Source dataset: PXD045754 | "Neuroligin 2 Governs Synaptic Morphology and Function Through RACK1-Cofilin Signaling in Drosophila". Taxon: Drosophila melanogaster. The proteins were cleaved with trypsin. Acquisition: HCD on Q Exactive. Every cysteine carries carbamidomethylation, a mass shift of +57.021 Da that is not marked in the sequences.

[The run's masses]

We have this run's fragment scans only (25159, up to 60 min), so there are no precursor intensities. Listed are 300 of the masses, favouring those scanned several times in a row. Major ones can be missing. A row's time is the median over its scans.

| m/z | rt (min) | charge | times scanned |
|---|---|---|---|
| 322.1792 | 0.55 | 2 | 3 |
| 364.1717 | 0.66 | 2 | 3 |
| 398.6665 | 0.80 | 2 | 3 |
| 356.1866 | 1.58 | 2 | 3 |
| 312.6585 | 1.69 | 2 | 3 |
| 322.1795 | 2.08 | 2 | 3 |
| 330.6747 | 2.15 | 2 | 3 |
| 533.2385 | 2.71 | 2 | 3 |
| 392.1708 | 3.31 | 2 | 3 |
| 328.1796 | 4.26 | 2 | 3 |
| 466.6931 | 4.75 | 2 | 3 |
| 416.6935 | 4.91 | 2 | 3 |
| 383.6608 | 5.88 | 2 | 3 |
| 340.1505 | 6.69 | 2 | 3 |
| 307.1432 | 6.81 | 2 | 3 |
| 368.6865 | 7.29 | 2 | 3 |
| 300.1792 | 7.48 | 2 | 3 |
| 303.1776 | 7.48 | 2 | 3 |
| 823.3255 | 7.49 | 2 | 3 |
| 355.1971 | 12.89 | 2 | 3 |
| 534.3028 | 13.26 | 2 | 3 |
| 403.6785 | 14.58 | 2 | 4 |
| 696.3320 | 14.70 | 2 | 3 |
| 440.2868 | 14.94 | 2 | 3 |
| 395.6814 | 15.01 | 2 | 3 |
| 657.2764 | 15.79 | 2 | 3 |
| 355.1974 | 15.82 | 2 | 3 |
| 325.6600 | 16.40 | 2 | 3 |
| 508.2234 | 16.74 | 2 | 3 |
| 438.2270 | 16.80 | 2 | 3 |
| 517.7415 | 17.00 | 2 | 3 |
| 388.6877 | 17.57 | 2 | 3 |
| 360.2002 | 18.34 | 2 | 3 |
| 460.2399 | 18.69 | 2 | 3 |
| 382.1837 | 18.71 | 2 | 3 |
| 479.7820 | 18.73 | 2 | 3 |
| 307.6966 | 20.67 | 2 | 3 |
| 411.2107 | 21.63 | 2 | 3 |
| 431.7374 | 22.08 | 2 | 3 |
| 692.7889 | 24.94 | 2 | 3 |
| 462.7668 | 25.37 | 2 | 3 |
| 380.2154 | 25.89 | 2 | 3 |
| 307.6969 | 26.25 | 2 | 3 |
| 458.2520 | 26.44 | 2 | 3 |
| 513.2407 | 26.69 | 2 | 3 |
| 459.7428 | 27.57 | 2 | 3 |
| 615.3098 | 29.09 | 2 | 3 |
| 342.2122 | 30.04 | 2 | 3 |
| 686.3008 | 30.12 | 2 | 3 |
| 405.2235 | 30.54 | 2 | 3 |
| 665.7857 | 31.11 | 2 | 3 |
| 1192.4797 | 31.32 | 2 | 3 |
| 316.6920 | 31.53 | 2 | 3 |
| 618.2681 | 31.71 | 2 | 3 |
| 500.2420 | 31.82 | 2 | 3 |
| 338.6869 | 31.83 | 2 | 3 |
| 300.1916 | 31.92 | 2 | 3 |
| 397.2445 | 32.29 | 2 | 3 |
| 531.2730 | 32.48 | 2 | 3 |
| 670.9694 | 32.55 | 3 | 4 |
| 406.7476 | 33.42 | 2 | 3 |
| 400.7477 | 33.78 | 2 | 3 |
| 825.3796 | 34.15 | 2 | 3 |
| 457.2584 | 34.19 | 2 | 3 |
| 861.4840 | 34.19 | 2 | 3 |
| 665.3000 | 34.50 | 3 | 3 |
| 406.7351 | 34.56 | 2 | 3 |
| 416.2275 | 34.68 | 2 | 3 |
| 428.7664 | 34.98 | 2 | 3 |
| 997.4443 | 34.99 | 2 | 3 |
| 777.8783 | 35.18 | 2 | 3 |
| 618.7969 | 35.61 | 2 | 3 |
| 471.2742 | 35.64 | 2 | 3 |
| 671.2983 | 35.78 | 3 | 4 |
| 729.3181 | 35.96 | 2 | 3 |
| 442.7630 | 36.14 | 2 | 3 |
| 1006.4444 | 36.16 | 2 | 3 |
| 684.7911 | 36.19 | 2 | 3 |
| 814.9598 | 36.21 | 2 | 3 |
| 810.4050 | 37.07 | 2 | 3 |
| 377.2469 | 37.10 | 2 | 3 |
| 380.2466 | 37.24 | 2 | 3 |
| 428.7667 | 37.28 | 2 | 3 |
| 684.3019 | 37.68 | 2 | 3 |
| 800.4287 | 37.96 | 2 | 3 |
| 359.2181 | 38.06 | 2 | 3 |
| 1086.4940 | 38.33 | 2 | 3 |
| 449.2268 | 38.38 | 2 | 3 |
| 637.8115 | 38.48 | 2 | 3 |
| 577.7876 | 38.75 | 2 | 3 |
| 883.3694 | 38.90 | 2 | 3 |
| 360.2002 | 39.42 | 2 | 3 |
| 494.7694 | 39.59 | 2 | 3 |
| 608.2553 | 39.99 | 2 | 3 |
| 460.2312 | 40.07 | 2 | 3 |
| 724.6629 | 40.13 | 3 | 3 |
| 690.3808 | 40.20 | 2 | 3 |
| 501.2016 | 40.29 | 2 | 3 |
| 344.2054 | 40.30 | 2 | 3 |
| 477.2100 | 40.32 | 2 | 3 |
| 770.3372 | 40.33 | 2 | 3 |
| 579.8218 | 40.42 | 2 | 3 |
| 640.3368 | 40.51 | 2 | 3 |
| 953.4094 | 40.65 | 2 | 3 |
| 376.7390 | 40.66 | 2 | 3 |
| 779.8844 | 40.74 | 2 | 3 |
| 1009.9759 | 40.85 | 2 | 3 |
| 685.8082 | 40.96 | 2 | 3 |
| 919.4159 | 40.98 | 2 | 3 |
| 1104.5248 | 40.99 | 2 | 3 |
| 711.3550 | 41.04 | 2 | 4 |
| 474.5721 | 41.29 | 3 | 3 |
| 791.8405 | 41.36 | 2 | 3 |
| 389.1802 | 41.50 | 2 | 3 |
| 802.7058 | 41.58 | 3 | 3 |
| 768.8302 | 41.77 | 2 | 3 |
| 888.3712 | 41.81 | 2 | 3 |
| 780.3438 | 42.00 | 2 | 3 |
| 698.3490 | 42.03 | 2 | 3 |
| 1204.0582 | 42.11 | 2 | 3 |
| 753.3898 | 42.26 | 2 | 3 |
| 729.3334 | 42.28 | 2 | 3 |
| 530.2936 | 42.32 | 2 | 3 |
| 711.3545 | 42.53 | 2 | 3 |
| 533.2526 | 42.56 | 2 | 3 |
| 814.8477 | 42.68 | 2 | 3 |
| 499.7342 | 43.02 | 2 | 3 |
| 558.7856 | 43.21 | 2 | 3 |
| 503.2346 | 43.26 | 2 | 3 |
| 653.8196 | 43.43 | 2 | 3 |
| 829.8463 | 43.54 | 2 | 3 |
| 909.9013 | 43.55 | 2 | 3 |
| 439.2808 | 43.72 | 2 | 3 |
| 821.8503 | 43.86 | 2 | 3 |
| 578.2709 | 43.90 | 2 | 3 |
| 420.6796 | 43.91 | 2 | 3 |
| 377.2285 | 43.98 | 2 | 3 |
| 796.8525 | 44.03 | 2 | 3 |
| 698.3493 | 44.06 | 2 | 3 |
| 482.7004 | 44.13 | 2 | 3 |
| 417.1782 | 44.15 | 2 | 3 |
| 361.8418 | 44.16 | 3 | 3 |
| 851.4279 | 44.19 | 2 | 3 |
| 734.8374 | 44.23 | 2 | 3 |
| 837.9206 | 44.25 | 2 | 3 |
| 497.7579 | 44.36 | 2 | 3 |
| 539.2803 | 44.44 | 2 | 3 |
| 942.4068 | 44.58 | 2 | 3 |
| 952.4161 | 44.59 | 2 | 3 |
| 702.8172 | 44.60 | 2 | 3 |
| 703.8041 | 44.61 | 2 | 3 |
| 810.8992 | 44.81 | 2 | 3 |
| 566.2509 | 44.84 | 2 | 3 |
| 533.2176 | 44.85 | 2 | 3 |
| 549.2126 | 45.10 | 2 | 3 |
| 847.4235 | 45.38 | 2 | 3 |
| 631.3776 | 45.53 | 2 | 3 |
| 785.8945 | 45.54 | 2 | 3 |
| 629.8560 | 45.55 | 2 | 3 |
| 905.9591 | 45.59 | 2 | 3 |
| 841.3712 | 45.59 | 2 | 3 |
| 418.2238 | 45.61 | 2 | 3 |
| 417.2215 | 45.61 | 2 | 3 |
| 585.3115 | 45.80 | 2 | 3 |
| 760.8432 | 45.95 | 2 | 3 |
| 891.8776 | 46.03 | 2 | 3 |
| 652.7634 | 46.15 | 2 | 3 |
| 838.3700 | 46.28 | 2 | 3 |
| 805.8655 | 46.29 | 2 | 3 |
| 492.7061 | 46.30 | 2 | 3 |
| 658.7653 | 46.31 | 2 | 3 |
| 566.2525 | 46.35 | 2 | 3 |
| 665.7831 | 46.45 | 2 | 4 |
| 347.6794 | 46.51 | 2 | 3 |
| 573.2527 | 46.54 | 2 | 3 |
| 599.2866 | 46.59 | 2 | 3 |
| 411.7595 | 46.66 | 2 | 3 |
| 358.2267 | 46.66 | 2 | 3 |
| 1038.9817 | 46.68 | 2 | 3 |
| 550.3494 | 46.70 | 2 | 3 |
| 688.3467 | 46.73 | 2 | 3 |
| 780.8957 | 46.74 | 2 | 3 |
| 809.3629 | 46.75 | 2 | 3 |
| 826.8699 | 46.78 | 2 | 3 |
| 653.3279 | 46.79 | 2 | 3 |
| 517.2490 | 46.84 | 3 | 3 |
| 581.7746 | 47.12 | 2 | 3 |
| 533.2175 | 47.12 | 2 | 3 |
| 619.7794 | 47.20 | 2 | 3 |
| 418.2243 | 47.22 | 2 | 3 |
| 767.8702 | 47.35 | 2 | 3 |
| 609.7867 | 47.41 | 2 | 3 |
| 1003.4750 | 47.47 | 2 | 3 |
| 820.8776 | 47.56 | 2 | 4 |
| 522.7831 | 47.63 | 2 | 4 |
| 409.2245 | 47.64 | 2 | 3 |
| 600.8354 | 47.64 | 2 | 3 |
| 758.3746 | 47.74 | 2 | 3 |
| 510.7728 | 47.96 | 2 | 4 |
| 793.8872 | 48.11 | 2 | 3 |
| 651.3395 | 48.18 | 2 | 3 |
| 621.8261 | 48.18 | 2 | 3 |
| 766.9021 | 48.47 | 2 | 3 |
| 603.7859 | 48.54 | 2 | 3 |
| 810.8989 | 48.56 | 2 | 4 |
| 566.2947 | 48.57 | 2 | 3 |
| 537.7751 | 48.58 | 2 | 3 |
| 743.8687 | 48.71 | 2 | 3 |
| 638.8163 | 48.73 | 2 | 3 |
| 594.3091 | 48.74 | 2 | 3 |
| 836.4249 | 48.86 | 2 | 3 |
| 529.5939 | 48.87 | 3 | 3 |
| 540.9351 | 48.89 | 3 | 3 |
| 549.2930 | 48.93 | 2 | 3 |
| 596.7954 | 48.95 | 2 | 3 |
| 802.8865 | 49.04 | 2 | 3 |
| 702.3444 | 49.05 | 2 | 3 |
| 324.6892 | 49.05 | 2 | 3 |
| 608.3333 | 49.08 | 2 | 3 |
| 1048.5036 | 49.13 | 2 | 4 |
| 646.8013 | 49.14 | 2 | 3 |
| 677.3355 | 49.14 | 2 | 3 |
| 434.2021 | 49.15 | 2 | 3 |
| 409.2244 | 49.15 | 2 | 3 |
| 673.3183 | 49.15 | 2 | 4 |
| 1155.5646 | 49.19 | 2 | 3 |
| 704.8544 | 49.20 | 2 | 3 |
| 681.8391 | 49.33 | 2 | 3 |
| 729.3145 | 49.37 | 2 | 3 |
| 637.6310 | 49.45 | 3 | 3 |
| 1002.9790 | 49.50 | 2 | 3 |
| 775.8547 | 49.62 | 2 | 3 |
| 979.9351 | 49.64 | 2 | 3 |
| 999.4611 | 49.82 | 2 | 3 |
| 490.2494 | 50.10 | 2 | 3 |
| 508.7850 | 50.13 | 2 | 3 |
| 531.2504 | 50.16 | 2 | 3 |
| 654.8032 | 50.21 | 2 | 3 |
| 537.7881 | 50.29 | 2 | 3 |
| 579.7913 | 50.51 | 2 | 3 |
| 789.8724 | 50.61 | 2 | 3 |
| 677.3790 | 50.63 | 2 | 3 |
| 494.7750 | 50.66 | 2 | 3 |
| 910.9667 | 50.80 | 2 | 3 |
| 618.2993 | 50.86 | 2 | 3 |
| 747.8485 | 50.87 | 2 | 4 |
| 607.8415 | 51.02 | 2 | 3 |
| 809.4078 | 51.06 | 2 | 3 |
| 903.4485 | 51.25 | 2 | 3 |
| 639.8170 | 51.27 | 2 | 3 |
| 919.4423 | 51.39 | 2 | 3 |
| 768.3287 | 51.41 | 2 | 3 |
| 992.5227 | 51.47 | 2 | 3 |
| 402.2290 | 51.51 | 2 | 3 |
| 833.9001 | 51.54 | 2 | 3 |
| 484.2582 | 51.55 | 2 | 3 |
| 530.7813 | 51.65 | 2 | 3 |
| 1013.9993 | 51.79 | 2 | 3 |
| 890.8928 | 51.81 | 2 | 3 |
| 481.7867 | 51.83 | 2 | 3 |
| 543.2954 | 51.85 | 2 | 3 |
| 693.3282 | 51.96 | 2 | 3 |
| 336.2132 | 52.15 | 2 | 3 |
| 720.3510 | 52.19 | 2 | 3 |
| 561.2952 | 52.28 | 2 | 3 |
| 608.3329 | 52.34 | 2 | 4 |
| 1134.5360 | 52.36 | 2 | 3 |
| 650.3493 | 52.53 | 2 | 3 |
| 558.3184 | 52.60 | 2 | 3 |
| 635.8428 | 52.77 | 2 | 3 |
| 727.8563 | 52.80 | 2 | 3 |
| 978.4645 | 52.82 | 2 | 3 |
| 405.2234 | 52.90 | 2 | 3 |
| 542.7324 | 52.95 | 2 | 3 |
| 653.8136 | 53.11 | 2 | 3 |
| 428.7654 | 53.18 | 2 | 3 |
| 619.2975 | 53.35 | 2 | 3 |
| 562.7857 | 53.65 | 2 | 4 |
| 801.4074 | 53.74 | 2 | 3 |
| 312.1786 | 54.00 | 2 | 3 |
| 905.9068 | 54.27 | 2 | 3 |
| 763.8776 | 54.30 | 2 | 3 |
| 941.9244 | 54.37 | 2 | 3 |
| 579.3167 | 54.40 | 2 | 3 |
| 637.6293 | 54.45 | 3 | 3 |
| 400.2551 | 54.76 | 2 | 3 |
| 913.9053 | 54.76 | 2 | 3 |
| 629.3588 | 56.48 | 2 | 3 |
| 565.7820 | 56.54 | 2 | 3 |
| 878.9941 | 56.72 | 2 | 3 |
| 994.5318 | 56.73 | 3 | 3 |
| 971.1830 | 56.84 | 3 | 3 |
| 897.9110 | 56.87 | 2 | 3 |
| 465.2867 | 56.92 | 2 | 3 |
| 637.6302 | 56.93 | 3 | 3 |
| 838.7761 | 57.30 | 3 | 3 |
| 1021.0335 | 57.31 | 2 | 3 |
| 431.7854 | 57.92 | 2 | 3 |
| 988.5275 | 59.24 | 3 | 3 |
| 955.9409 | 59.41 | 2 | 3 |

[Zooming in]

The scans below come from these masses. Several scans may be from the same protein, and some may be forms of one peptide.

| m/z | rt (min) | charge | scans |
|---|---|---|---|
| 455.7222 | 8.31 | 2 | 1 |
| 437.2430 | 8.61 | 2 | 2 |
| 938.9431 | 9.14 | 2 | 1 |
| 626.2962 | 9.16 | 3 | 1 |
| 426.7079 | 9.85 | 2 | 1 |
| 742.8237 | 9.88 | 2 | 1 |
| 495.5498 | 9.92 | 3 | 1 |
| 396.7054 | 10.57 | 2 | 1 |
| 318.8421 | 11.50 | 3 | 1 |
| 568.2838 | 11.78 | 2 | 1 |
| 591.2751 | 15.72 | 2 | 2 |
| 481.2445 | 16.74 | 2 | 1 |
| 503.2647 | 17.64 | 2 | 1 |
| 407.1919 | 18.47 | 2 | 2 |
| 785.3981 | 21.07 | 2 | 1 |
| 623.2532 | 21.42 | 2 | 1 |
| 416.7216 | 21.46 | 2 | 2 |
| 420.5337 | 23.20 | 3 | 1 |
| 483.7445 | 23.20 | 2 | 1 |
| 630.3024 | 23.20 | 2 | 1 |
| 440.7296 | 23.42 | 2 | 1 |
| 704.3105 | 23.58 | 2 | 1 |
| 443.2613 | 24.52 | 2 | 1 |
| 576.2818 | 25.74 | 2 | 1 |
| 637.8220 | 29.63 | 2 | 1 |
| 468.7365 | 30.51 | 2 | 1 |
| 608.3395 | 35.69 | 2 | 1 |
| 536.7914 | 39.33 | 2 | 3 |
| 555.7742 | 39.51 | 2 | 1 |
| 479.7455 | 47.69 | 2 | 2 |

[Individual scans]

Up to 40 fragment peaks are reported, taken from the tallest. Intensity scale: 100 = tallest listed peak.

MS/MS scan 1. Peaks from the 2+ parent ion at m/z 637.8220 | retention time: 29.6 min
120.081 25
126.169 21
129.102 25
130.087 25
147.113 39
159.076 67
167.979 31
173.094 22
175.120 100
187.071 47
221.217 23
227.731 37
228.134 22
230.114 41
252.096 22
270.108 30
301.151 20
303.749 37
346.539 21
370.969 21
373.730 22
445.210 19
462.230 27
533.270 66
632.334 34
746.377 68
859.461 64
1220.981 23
Peptide candidates:
#1 DATQLNVATADR | 99%
Marked peaks:
159.076: a2
175.120: y1
187.071: b2
228.134: internal-LN
230.114: internal-TQ
270.108: b3-H2O
301.151: internal-ATQ
462.230: y4
533.270: y5
632.334: y6
746.377: y7
859.461: y8

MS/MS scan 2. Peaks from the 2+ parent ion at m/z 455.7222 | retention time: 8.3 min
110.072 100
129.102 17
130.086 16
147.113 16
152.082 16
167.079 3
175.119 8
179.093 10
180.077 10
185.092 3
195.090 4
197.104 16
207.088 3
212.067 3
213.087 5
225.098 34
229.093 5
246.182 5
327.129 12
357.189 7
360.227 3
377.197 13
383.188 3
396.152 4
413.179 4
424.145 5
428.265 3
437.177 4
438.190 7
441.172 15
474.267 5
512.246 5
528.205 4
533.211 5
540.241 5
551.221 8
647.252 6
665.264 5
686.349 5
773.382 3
Peptide candidates:
#1 HSPDNNVK | 99%
Marked peaks:
110.072: imm(H)
129.102: y1-H2O
130.086: y1-NH3
147.113: y1
185.092: internal-SP
197.104: a2
207.088: b2-H2O
213.087: internal-PD
225.098: b2
229.093: internal-NN
246.182: y2
327.129: internal-PDN
360.227: y3
437.177: b4
441.172: internal-PDNN
474.267: y4
533.211: b5-H2O
540.241: internal-PDNNV
551.221: b5
647.252: b6-H2O
665.264: b6
686.349: y6
773.382: y7

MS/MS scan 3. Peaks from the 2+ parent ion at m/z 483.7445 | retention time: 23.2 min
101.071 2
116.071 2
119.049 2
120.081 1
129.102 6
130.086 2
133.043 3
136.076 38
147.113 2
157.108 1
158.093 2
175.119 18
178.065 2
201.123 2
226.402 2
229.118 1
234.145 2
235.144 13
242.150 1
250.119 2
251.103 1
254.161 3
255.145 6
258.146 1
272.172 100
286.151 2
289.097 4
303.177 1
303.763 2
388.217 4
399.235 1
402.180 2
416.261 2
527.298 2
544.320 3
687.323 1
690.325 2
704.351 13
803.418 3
Peptide candidates:
#1 YVCQLQR | 99%
Marked peaks:
101.071: imm(Q)
133.043: imm(C(cam))
136.076: imm(Y)
157.108: y1-H2O
158.093: y1-NH3
175.119: y1
235.144: a2
286.151: y2-NH3
303.177: y2
399.235: y3-NH3
402.180: internal-CQL
416.261: y3
527.298: y4-NH3
544.320: y4
687.323: y5-NH3
704.351: y5
803.418: y6

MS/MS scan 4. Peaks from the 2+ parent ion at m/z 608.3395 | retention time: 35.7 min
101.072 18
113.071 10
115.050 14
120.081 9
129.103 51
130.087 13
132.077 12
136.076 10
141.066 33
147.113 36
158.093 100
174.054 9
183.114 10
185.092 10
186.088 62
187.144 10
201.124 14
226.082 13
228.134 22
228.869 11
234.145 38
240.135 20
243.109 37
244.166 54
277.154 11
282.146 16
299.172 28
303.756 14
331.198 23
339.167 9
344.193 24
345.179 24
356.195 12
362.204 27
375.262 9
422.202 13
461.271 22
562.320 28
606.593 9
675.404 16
Peptide candidates:
#1 NALNQLTVQSK | 99%
Marked peaks:
101.072: imm(Q)
129.103: y1-H2O
130.087: y1-NH3
147.113: y1
158.093: a2
183.114: internal-TV-H2O
186.088: b2
201.124: internal-TV
228.134: internal-LN
234.145: y2
243.109: internal-NQ
282.146: b3-NH3
299.172: b3
344.193: y3-H2O
345.179: y3-NH3
356.195: internal-LNQ
362.204: y3
461.271: y4
562.320: y5
675.404: y6

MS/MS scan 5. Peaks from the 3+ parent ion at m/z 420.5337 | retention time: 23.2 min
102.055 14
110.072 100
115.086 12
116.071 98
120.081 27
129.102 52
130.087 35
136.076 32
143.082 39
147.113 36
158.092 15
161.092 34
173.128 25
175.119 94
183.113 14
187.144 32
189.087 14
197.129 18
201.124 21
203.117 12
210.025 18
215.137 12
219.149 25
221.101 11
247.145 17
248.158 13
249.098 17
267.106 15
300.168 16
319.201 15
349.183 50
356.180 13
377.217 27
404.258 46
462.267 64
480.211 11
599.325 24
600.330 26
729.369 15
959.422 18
Peptide candidates:
#1 STLDDEHLSSR | 99%
Marked peaks:
102.055: imm(E)
110.072: imm(H)
158.092: y1-NH3
161.092: a2
175.119: y1
189.087: b2
300.168: y5²⁺
349.183: y3
462.267: y4
599.325: y5

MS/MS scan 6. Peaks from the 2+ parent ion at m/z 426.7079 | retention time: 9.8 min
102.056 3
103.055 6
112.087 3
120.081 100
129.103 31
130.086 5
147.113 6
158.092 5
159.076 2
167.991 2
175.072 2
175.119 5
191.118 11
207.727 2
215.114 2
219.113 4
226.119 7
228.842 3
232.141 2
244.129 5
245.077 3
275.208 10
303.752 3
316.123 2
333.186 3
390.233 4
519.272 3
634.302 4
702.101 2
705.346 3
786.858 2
Peptide candidates:
#1 FADEDKK | 99%
Marked peaks:
102.056: imm(E)
120.081: imm(F)
129.103: y1-H2O
130.086: y1-NH3
147.113: y1
191.118: a2
219.113: b2
244.129: internal-DK
245.077: internal-DE
275.208: y2
390.233: y3
519.272: y4
634.302: y5
705.346: y6

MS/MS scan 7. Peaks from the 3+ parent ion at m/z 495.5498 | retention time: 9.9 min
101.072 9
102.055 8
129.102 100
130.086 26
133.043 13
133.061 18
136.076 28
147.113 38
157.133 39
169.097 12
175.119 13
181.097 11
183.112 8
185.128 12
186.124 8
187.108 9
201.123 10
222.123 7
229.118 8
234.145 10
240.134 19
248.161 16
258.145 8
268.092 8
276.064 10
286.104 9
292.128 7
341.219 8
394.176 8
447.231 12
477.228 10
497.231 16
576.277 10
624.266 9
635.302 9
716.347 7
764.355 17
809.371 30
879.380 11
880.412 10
Peptide candidates:
#1 VDCTEAGKETCSK | 99%
Marked peaks:
102.055: imm(E)
129.102: y1-H2O
130.086: y1-NH3
133.043: imm(C(cam))
147.113: y1
187.108: a2
234.145: y2
394.176: y3
624.266: y5
880.412: y8

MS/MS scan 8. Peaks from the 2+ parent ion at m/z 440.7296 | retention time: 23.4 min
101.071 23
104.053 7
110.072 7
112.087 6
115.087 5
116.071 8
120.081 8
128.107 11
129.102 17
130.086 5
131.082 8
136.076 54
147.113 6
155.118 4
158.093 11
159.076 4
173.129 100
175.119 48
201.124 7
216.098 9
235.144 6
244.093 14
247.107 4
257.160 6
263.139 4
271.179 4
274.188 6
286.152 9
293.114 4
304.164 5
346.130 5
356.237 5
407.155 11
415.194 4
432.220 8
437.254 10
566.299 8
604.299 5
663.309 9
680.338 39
Peptide candidates:
#1 TVNEYVR | 99%
Marked peaks:
112.087: imm(R-NH3)
136.076: imm(Y)
158.093: y1-NH3
173.129: a2
175.119: y1
201.124: b2
216.098: internal-NE-CO
235.144: internal-YV-CO
244.093: internal-NE
257.160: y2-NH3
263.139: internal-YV
274.188: y2
293.114: internal-EY
407.155: internal-NEY
432.220: precursor-NH3²⁺
437.254: y3
566.299: y4
663.309: y5-NH3
680.338: y5

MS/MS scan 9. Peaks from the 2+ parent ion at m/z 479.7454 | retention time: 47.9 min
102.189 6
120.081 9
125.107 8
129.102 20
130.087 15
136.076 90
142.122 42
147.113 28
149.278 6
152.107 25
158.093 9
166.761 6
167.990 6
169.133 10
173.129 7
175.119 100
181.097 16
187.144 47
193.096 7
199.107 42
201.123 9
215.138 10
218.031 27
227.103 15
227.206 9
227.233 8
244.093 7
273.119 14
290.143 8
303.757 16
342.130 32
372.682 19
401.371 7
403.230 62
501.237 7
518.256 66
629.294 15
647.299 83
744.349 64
Peptide candidates:
#1 LTPEDIDR | 99%
Marked peaks:
158.093: y1-NH3
175.119: y1
181.097: internal-TP-H2O
187.144: a2
199.107: internal-TP
215.138: b2
227.103: internal-PE
273.119: y2-NH3
290.143: y2
342.130: internal-PED
372.682: y6²⁺
403.230: y3
501.237: y4-NH3
518.256: y4
629.294: y5-H2O
647.299: y5
744.349: y6

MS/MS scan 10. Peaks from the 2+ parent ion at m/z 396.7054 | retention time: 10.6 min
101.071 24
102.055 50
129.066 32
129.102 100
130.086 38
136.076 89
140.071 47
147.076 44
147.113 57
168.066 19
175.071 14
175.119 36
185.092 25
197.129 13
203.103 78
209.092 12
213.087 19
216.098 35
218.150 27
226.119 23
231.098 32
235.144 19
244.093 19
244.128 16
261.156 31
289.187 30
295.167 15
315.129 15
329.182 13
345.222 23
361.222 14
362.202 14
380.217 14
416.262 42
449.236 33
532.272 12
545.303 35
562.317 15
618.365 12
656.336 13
Peptide candidates:
#1 TEISTNK | 90%
Marked peaks:
102.055: imm(E)
129.102: y1-H2O
130.086: y1-NH3
147.113: y1
203.103: a2
213.087: b2-H2O
231.098: b2
244.128: y2-NH3
261.156: y2
362.202: y3
449.236: y4
562.317: y5

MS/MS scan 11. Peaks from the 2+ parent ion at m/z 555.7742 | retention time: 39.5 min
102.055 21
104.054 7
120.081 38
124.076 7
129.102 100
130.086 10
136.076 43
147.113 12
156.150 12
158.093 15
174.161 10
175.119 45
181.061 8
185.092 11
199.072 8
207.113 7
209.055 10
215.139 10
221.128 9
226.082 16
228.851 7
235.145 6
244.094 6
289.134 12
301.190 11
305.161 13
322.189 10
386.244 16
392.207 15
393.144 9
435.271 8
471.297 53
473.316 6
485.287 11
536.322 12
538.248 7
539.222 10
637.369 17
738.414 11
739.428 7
Peptide candidates:
#1 ENETTTLFR | 99%
Marked peaks:
102.055: a1
120.081: imm(F)
158.093: y1-NH3
175.119: y1
226.082: b2-H2O
244.094: b2
305.161: y2-NH3
322.189: y2
435.271: y3
536.322: y4
637.369: y5
738.414: y6

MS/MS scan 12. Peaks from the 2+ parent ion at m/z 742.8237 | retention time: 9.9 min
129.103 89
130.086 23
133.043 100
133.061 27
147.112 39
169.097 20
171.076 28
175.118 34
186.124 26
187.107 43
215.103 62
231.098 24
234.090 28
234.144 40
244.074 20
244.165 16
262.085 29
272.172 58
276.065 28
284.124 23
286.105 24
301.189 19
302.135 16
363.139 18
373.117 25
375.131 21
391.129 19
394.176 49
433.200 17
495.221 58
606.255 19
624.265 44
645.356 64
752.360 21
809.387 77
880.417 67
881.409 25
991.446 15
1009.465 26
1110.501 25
Same neutral mass as scan 7, in a different charge state and at about the same time. Shared peaks include scan 7's y1, y2, y3, y5 and y8.
Peptide candidates:
#1 VDCTEAGKETCSK | 99%
Marked peaks:
129.103: y1-H2O
130.086: y1-NH3
133.043: imm(C(cam))
147.112: y1
186.124: internal-GK
187.107: a2
215.103: b2
231.098: internal-TE
234.090: internal-CT-CO
234.144: y2
244.074: internal-CT-H2O
262.085: internal-CT
276.065: internal-DC
284.124: internal-TEA-H2O
302.135: internal-TEA
373.117: internal-CTE-H2O
375.131: b3
391.129: internal-CTE
394.176: y3
495.221: y4
606.255: y5-H2O
624.265: y5
752.360: y6
809.387: y7
880.417: y8
991.446: y9-H2O
1009.465: y9
1110.501: y10

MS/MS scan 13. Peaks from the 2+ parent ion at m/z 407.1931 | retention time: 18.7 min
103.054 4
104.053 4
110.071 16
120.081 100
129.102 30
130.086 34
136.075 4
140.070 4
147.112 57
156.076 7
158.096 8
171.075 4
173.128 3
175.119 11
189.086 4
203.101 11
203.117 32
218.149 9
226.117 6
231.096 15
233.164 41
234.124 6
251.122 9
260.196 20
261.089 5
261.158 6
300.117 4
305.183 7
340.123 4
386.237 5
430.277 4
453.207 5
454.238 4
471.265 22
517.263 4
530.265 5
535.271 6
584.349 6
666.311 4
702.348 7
Peptide candidates:
#1 FMETSAK | 90%
Marked peaks:
104.053: imm(M)
120.081: imm(F)
129.102: y1-H2O
130.086: y1-NH3
147.112: y1
171.075: internal-TS-H2O
189.086: internal-TS
203.101: internal-ET-CO
218.149: y2
231.096: internal-ET
251.122: a2
261.089: internal-ME
305.183: y3
517.263: y5-H2O
535.271: y5
666.311: y6

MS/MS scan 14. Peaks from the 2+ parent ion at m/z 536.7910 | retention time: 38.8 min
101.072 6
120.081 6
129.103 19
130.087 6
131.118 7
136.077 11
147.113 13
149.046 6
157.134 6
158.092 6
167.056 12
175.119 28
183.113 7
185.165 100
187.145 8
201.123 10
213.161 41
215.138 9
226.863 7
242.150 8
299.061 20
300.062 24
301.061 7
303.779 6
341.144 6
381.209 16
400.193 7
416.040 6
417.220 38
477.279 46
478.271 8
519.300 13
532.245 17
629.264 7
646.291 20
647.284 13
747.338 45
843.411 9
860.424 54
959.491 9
Peptide candidates:
#1 IVITNDQNR | 99%
Marked peaks:
101.072: imm(Q)
158.092: y1-NH3
175.119: y1
185.165: a2
187.145: internal-IT-CO
213.161: b2
215.138: internal-IT
400.193: y3-NH3
417.220: y3
532.245: y4
629.264: y5-NH3
646.291: y5
747.338: y6
860.424: y7
959.491: y8

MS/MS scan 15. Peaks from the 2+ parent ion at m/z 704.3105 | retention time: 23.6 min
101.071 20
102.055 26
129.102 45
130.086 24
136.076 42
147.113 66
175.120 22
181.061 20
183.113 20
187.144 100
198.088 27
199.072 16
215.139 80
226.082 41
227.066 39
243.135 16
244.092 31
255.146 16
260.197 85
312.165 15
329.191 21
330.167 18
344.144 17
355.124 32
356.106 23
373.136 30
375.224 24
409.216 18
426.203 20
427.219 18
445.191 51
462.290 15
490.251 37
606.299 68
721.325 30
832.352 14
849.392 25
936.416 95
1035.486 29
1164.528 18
Peptide candidates:
#1 QDEVSQDYNGPR | 99%
Marked peaks:
101.071: a1
102.055: imm(E)
136.076: imm(Y)
175.120: y1
226.082: b2-H2O
227.066: b2-NH3
244.092: b2
255.146: y2-NH3
312.165: y3-NH3
329.191: y3
344.144: internal-DEV
355.124: b3-H2O
356.106: b3-NH3
373.136: b3
606.299: y5
721.325: y6
832.352: y7-NH3
849.392: y7
936.416: y8
1035.486: y9
1164.528: y10

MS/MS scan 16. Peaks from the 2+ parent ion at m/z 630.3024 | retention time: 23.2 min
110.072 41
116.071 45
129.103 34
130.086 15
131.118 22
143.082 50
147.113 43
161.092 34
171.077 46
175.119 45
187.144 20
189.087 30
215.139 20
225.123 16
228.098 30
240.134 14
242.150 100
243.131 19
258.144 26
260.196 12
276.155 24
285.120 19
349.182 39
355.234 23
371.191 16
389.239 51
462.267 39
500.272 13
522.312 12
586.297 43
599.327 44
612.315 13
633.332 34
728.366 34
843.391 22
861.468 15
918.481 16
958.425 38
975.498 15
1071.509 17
The same neutral mass as scan 5, in a different charge state and at about the same time. Shared peaks include that scan's b2, y1, y3, y4 and y5.
Peptide candidates:
#1 STLDDEHLSSR | 90%
Marked peaks:
110.072: imm(H)
161.092: a2
171.077: b2-H2O
175.119: y1
189.087: b2
349.182: y3
462.267: y4
599.327: y5
728.366: y6
843.391: y7
958.425: y8
1071.509: y9

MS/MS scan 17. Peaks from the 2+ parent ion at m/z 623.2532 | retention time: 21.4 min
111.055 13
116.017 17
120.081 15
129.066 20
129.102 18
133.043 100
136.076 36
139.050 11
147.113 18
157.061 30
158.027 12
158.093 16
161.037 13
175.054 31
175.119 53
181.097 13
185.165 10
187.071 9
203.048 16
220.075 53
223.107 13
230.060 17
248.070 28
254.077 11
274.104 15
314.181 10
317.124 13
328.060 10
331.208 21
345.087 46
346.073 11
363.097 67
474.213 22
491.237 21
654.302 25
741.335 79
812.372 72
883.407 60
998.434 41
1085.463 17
Peptide candidates:
#1 CSDAASYCGVR | 99%
Marked peaks:
133.043: a1
136.076: imm(Y)
158.093: y1-NH3
175.119: y1
187.071: internal-DA
220.075: a2
230.060: b2-H2O
248.070: b2
274.104: internal-SDA
314.181: y3-NH3
331.208: y3
345.087: b3-H2O
363.097: b3
474.213: y4-NH3
491.237: y4
654.302: y5
741.335: y6
812.372: y7
883.407: y8
998.434: y9
1085.463: y10

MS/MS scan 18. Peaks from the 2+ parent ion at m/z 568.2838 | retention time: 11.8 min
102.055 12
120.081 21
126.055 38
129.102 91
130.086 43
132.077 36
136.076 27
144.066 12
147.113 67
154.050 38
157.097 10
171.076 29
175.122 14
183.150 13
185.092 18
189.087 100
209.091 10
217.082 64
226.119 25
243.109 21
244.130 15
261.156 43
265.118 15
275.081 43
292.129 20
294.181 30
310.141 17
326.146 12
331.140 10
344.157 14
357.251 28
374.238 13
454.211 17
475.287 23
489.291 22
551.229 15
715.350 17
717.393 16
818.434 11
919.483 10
Peptide candidates:
#1 SETTNQTLNK | 99%
Marked peaks:
102.055: imm(E)
129.102: y1-H2O
130.086: y1-NH3
147.113: y1
189.087: a2
217.082: b2
244.130: y2-NH3
261.156: y2
326.146: internal-TNQ-H2O
344.157: internal-TNQ
374.238: y3
475.287: y4
717.393: y6
818.434: y7
919.483: y8

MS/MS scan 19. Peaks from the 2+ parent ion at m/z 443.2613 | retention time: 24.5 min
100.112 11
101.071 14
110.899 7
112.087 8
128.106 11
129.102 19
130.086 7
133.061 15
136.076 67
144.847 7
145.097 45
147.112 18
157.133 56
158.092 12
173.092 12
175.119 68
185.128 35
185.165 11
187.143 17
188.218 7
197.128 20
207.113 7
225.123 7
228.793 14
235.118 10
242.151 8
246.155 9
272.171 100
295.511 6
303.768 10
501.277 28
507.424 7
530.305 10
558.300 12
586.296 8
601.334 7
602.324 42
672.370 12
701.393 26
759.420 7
Peptide candidates:
#1 ALVTGPTAR | 90%
Marked peaks:
112.087: imm(R-NH3)
157.133: a2
158.092: y1-NH3
175.119: y1
185.128: b2
246.155: y2
501.277: y5
602.324: y6
701.393: y7

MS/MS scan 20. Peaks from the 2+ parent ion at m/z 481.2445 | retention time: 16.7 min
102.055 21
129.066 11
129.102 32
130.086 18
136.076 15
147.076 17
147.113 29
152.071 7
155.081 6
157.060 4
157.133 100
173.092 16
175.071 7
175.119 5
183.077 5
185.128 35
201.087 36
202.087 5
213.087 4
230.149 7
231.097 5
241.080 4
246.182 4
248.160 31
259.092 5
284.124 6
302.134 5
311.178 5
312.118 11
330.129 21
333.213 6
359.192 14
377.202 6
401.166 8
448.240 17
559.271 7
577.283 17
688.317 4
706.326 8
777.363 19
Peptide candidates:
#1 ALAEEAETK | 99%
Marked peaks:
102.055: imm(E)
129.102: y1-H2O
130.086: y1-NH3
147.113: y1
157.133: a2
173.092: internal-AE-CO
183.077: internal-AE-H2O
185.128: b2
201.087: internal-AE
213.087: internal-ET-H2O
230.149: y2-H2O
231.097: internal-ET
241.080: internal-EE-H2O
248.160: y2
259.092: internal-EE
284.124: internal-AET-H2O
302.134: internal-AET
312.118: internal-AEE-H2O
330.129: internal-AEE
359.192: y3-H2O
377.202: y3
401.166: internal-AEEA
448.240: y4
559.271: y5-H2O
577.283: y5
688.317: y6-H2O
706.326: y6
777.363: y7

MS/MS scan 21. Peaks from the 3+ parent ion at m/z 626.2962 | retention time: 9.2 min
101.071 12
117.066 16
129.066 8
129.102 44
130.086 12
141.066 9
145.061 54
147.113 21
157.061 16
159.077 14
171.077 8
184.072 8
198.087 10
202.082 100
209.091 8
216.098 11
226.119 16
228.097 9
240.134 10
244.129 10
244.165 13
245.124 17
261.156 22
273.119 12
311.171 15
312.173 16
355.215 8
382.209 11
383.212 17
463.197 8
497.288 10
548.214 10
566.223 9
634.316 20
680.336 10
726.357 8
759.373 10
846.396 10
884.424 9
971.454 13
Peptide candidates:
#1 SGGASGTGTAQRPN[+0.9840]GTSQNK | 90%
Marked peaks:
101.071: imm(Q)
117.066: a2
129.066: internal-GA
129.102: y1-H2O
130.086: y1-NH3
141.066: internal-AS-H2O
145.061: b2
147.113: y1
159.077: internal-AS
184.072: b3-H2O
198.087: internal-SQ-H2O
202.082: b3
216.098: internal-SQ
244.129: y2-NH3
245.124: a4
261.156: y2
273.119: b4
634.316: y6
680.336: y13²⁺
759.373: y15²⁺
846.396: y8

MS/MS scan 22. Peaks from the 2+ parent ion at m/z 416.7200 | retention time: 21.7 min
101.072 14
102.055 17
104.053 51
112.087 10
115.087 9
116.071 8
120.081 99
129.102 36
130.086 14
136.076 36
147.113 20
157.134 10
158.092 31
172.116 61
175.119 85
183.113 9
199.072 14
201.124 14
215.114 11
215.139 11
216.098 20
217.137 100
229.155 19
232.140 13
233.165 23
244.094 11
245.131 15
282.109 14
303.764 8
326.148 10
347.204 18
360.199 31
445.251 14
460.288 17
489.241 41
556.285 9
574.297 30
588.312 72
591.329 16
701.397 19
Peptide candidates:
#1 MLVEQGR | 99%
Marked peaks:
101.072: imm(Q)
102.055: imm(E)
104.053: imm(M)
112.087: imm(R-NH3)
158.092: y1-NH3
175.119: y1
215.114: y2-NH3
217.137: a2
232.140: y2
245.131: b2
360.199: y3
489.241: y4
588.312: y5
701.397: y6

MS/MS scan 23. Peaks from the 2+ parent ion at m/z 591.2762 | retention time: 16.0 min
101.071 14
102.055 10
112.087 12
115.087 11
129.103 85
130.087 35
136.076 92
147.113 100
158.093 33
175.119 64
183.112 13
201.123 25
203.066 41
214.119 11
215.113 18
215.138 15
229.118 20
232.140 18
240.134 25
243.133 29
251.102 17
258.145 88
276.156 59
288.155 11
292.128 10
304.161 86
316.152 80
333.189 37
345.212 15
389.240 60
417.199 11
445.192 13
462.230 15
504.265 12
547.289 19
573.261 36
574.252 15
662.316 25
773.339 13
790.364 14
Peptide candidates:
#1 LDYQDKDER | 99%
Marked peaks:
101.071: imm(Q)
102.055: imm(E)
112.087: imm(R-NH3)
136.076: imm(Y)
158.093: y1-NH3
175.119: y1
201.123: a2
229.118: b2
304.161: y2
547.289: y4
662.316: y5
773.339: y6-NH3
790.364: y6

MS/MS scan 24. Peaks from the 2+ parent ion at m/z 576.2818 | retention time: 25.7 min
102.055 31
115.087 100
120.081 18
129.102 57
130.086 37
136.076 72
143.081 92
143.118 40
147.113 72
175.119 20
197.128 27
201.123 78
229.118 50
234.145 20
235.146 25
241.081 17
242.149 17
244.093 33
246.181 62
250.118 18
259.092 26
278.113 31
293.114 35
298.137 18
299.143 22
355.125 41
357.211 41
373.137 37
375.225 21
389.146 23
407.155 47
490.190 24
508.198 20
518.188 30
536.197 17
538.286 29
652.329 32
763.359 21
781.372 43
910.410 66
Peptide candidates:
#1 AAVEENYEVK | 99%
Marked peaks:
102.055: imm(E)
115.087: a2
129.102: y1-H2O
130.086: y1-NH3
136.076: imm(Y)
143.081: b2
147.113: y1
201.123: internal-VE-CO
229.118: internal-VE
241.081: internal-EE-H2O
242.149: b3
244.093: internal-EN
246.181: y2
250.118: internal-NY-CO
259.092: internal-EE
278.113: internal-NY
293.114: internal-YE
355.125: internal-EEN-H2O
357.211: y3-H2O
373.137: internal-EEN
375.225: y3
389.146: internal-ENY-H2O
407.155: internal-ENY
536.197: internal-EENY
538.286: y4
652.329: y5
763.359: y6-H2O
781.372: y6
910.410: y7

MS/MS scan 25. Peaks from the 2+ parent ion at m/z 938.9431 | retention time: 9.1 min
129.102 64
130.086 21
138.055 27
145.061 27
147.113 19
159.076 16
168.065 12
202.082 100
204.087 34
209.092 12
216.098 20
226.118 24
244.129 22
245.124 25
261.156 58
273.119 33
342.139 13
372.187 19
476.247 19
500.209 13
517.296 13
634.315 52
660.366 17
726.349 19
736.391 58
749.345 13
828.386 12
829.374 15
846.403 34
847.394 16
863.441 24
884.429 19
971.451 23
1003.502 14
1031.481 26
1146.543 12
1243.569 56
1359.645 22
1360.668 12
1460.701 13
Same neutral mass as scan 21, in a different charge state and at about the same time. Recurring here: that scan's b2, b3, b4, y1, y2, y6 and y8.
Peptide candidates:
#1 SGGASGTGTAQRPN[+0.9840]GTSQNK | 99%
Marked peaks:
129.102: y1-H2O
130.086: y1-NH3
145.061: b2
147.113: y1
159.076: internal-AS
202.082: b3
216.098: internal-SQ
244.129: y2-NH3
245.124: a4
261.156: y2
273.119: b4
342.139: b5-H2O
372.187: y3-NH3
476.247: y4
500.209: b7-H2O
634.315: y6
749.345: y7
828.386: y8-H2O
829.374: y8-NH3
846.403: y8
1031.481: b12
1243.569: b14
1359.645: y13
1460.701: y14

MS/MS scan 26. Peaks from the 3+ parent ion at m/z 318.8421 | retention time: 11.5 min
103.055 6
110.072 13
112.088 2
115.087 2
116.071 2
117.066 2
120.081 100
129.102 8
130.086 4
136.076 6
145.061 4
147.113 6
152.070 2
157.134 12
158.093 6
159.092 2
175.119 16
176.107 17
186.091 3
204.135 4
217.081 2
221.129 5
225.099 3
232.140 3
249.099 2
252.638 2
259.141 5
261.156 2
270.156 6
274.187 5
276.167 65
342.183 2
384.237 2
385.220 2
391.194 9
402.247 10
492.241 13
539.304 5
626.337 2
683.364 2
Peptide candidates:
#1 ALSGSHQVR | 99%
Marked peaks:
110.072: imm(H)
112.088: imm(R-NH3)
157.134: a2
158.093: y1-NH3
175.119: y1
270.156: y4²⁺
274.187: y2
342.183: y6²⁺
384.237: y3-H2O
385.220: y3-NH3
402.247: y3
539.304: y4
626.337: y5
683.364: y6

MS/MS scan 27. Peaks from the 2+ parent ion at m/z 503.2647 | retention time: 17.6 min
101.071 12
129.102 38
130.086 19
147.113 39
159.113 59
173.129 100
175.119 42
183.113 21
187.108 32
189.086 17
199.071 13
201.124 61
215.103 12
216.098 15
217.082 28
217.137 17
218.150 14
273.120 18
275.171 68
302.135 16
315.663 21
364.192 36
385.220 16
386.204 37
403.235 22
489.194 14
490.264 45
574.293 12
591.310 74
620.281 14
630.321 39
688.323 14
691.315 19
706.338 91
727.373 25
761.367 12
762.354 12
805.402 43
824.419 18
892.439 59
Peptide candidates:
#1 ISVDTSQGAK | 99%
Marked peaks:
101.071: imm(Q)
129.102: y1-H2O
130.086: y1-NH3
147.113: y1
159.113: internal-SV-CO
173.129: a2
183.113: b2-H2O
187.108: internal-SV
189.086: internal-TS
199.071: internal-DT-H2O
201.124: b2
215.103: internal-VD
216.098: internal-SQ
217.082: internal-DT
218.150: y2
273.120: internal-SQG
275.171: y3
302.135: internal-SVD
385.220: y4-H2O
386.204: y4-NH3
403.235: y4
490.264: y5
591.310: y6
688.323: y7-H2O
706.338: y7
805.402: y8
892.439: y9

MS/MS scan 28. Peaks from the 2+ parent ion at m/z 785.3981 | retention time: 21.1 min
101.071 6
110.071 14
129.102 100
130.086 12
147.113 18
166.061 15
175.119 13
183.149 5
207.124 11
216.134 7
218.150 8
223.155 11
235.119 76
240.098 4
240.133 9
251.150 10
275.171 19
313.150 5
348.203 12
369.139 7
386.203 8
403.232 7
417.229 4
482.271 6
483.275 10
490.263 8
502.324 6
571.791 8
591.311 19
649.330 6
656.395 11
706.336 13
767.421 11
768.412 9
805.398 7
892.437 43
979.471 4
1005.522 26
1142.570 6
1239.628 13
Relative to scan 27, the neutral mass is about 564.27 Da heavier. Recurring here: scan 27's y2, y3, y4, y5, y6, y7, y8 and y9.
Peptide candidates:
#1 N[+0.9840]SKPHISVDTSQGAK | 98%
Marked peaks:
101.071: imm(Q)
110.071: imm(H)
129.102: y1-H2O
130.086: y1-NH3
147.113: y1
207.124: internal-PH-CO
216.134: internal-SK
218.150: y2
223.155: internal-HI-CO
235.119: internal-PH
251.150: internal-HI
275.171: y3
313.150: b3-H2O
348.203: internal-PHI
386.203: y4-NH3
403.232: y4
490.263: y5
571.791: y11²⁺
591.311: y6
649.330: internal-PHISVD
706.336: y7
805.398: y8
892.437: y9
979.471: b9
1005.522: y10
1142.570: y11
1239.628: y12

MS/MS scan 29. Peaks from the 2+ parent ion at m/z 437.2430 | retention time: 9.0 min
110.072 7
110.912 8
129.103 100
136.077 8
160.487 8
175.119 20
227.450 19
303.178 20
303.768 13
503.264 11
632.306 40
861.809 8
Peptide candidates:
#1 LKEAEQR | 80%
#2 KIEEAQR | 10%
Marked peaks (best match):
175.119: y1
303.178: y2
503.264: y4
632.306: y5

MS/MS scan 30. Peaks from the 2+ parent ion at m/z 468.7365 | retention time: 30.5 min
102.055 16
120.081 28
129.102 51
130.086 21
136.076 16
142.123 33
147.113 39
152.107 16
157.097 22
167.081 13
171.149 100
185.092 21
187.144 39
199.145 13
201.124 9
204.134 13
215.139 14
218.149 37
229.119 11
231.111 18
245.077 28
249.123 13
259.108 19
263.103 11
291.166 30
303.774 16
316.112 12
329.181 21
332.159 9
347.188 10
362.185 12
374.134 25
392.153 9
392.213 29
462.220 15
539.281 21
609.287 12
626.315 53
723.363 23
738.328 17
Peptide candidates:
#1 VVEFDEAK | 99%
Marked peaks:
102.055: imm(E)
120.081: imm(F)
129.102: y1-H2O
130.086: y1-NH3
147.113: y1
171.149: a2
199.145: b2
201.124: y2-NH3
218.149: y2
316.112: internal-DEA
329.181: y3-H2O
347.188: y3
462.220: y4
609.287: y5
738.328: y6
Looks chimeric with: LTPSFTSGK, charge 2, m/z 469.25; its peaks: y2 204.134, b2 215.139, y3 291.166, y4 392.213, y5 539.281, y6 626.315, y7 723.363

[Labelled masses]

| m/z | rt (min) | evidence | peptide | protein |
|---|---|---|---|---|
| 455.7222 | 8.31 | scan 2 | HSPDNNVK | LManII |
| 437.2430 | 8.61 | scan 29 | LKEAEQR (uncertain) | - |
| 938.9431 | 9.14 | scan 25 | SGGASGTGTAQRPN[+0.9840]GTSQNK | Rab5 |
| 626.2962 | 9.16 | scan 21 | SGGASGTGTAQRPN[+0.9840]GTSQNK | Rab5 |
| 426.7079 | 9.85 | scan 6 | FADEDKK | Hsc70-3 |
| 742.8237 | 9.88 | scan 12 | VDCTEAGKETCSK | Protein disulfide-isomerase (Q9TWZ1) |
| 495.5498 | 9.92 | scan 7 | VDCTEAGKETCSK | Protein disulfide-isomerase (Q9TWZ1) |
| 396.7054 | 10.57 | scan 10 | TEISTNK | CG6724 |
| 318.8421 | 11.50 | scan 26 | ALSGSHQVR | Hsc70-3 |
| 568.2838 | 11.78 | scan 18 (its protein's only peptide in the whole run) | SETTNQTLNK | TIP41-like protein (Q9W5W6) (rests on one peptide) |
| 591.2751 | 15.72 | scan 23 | LDYQDKDER | LManII |
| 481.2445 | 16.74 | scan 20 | ALAEEAETK | CG6724 |
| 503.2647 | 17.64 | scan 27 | ISVDTSQGAK | Hsc70-3 |
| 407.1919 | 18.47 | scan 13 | FMETSAK | Rab5 (or a close relative) |
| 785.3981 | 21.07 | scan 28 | N[+0.9840]SKPHISVDTSQGAK | Hsc70-3 |
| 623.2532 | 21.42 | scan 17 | CSDAASYCGVR | PPO2 |
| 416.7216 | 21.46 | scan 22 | MLVEQGR | LManII |
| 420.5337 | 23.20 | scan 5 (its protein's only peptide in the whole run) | STLDDEHLSSR | Hsc70-1 (rests on one peptide) |
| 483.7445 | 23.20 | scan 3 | YVCQLQR | mRpL43 |
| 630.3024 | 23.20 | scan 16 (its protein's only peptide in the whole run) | STLDDEHLSSR | Hsc70-1 (rests on one peptide) |
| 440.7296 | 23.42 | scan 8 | TVNEYVR | LManII |
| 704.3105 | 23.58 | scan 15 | QDEVSQDYNGPR | Protein disulfide-isomerase (Q9TWZ1) |
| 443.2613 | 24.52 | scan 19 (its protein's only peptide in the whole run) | ALVTGPTAR | SmydA-8 (rests on one peptide) |
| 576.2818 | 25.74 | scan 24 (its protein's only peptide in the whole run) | AAVEENYEVK | Aminopeptidase (Q8MRN5) (rests on one peptide) |
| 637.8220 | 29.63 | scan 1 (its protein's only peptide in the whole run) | DATQLNVATADR | Fas2 (rests on one peptide) |
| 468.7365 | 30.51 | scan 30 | VVEFDEAK | Rab5 |
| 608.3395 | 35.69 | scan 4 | NALNQLTVQSK | LManII |
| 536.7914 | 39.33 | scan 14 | IVITNDQNR | Hsc70-3 |
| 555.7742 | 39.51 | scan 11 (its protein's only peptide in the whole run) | ENETTTLFR | vap (rests on one peptide) |
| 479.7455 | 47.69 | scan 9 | LTPEDIDR | Hsc70-3 |

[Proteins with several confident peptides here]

- Scans 2, 4, 8, 22 and 23: 5 peptides of Alpha-mannosidase (LManII, Q8IPB7). These scans cover residues 125-131, 205-213, 266-273, 458-468 and 513-519 of its 1080 residues.
- Scans 6, 9, 14, 26, 27 and 28: 6 peptides of Endoplasmic reticulum chaperone BiP (Hsc70-3, P29844). These scans cover residues 124-138, 298-306, 524-540 and 548-554 of its 656 residues.
- Scans 7, 12 and 15: 2 peptides of Protein disulfide-isomerase (Q9TWZ1). These scans cover residues 80-92 and 106-117 of its 489 residues.
- Scans 10 and 20: 2 peptides of Ribosome biogenesis protein WDR12 homolog (CG6724, Q9VKQ3). These scans cover residues 287-293 and 412-420 of its 420 residues.
- Scans 13, 21, 25 and 30: 3 peptides of Ras-related protein Rab5 (Rab5, Q9V3I2). These scans cover residues 7-26, 151-158 and 168-174 of its 219 residues. 1 of the peptides could also come from a close relative.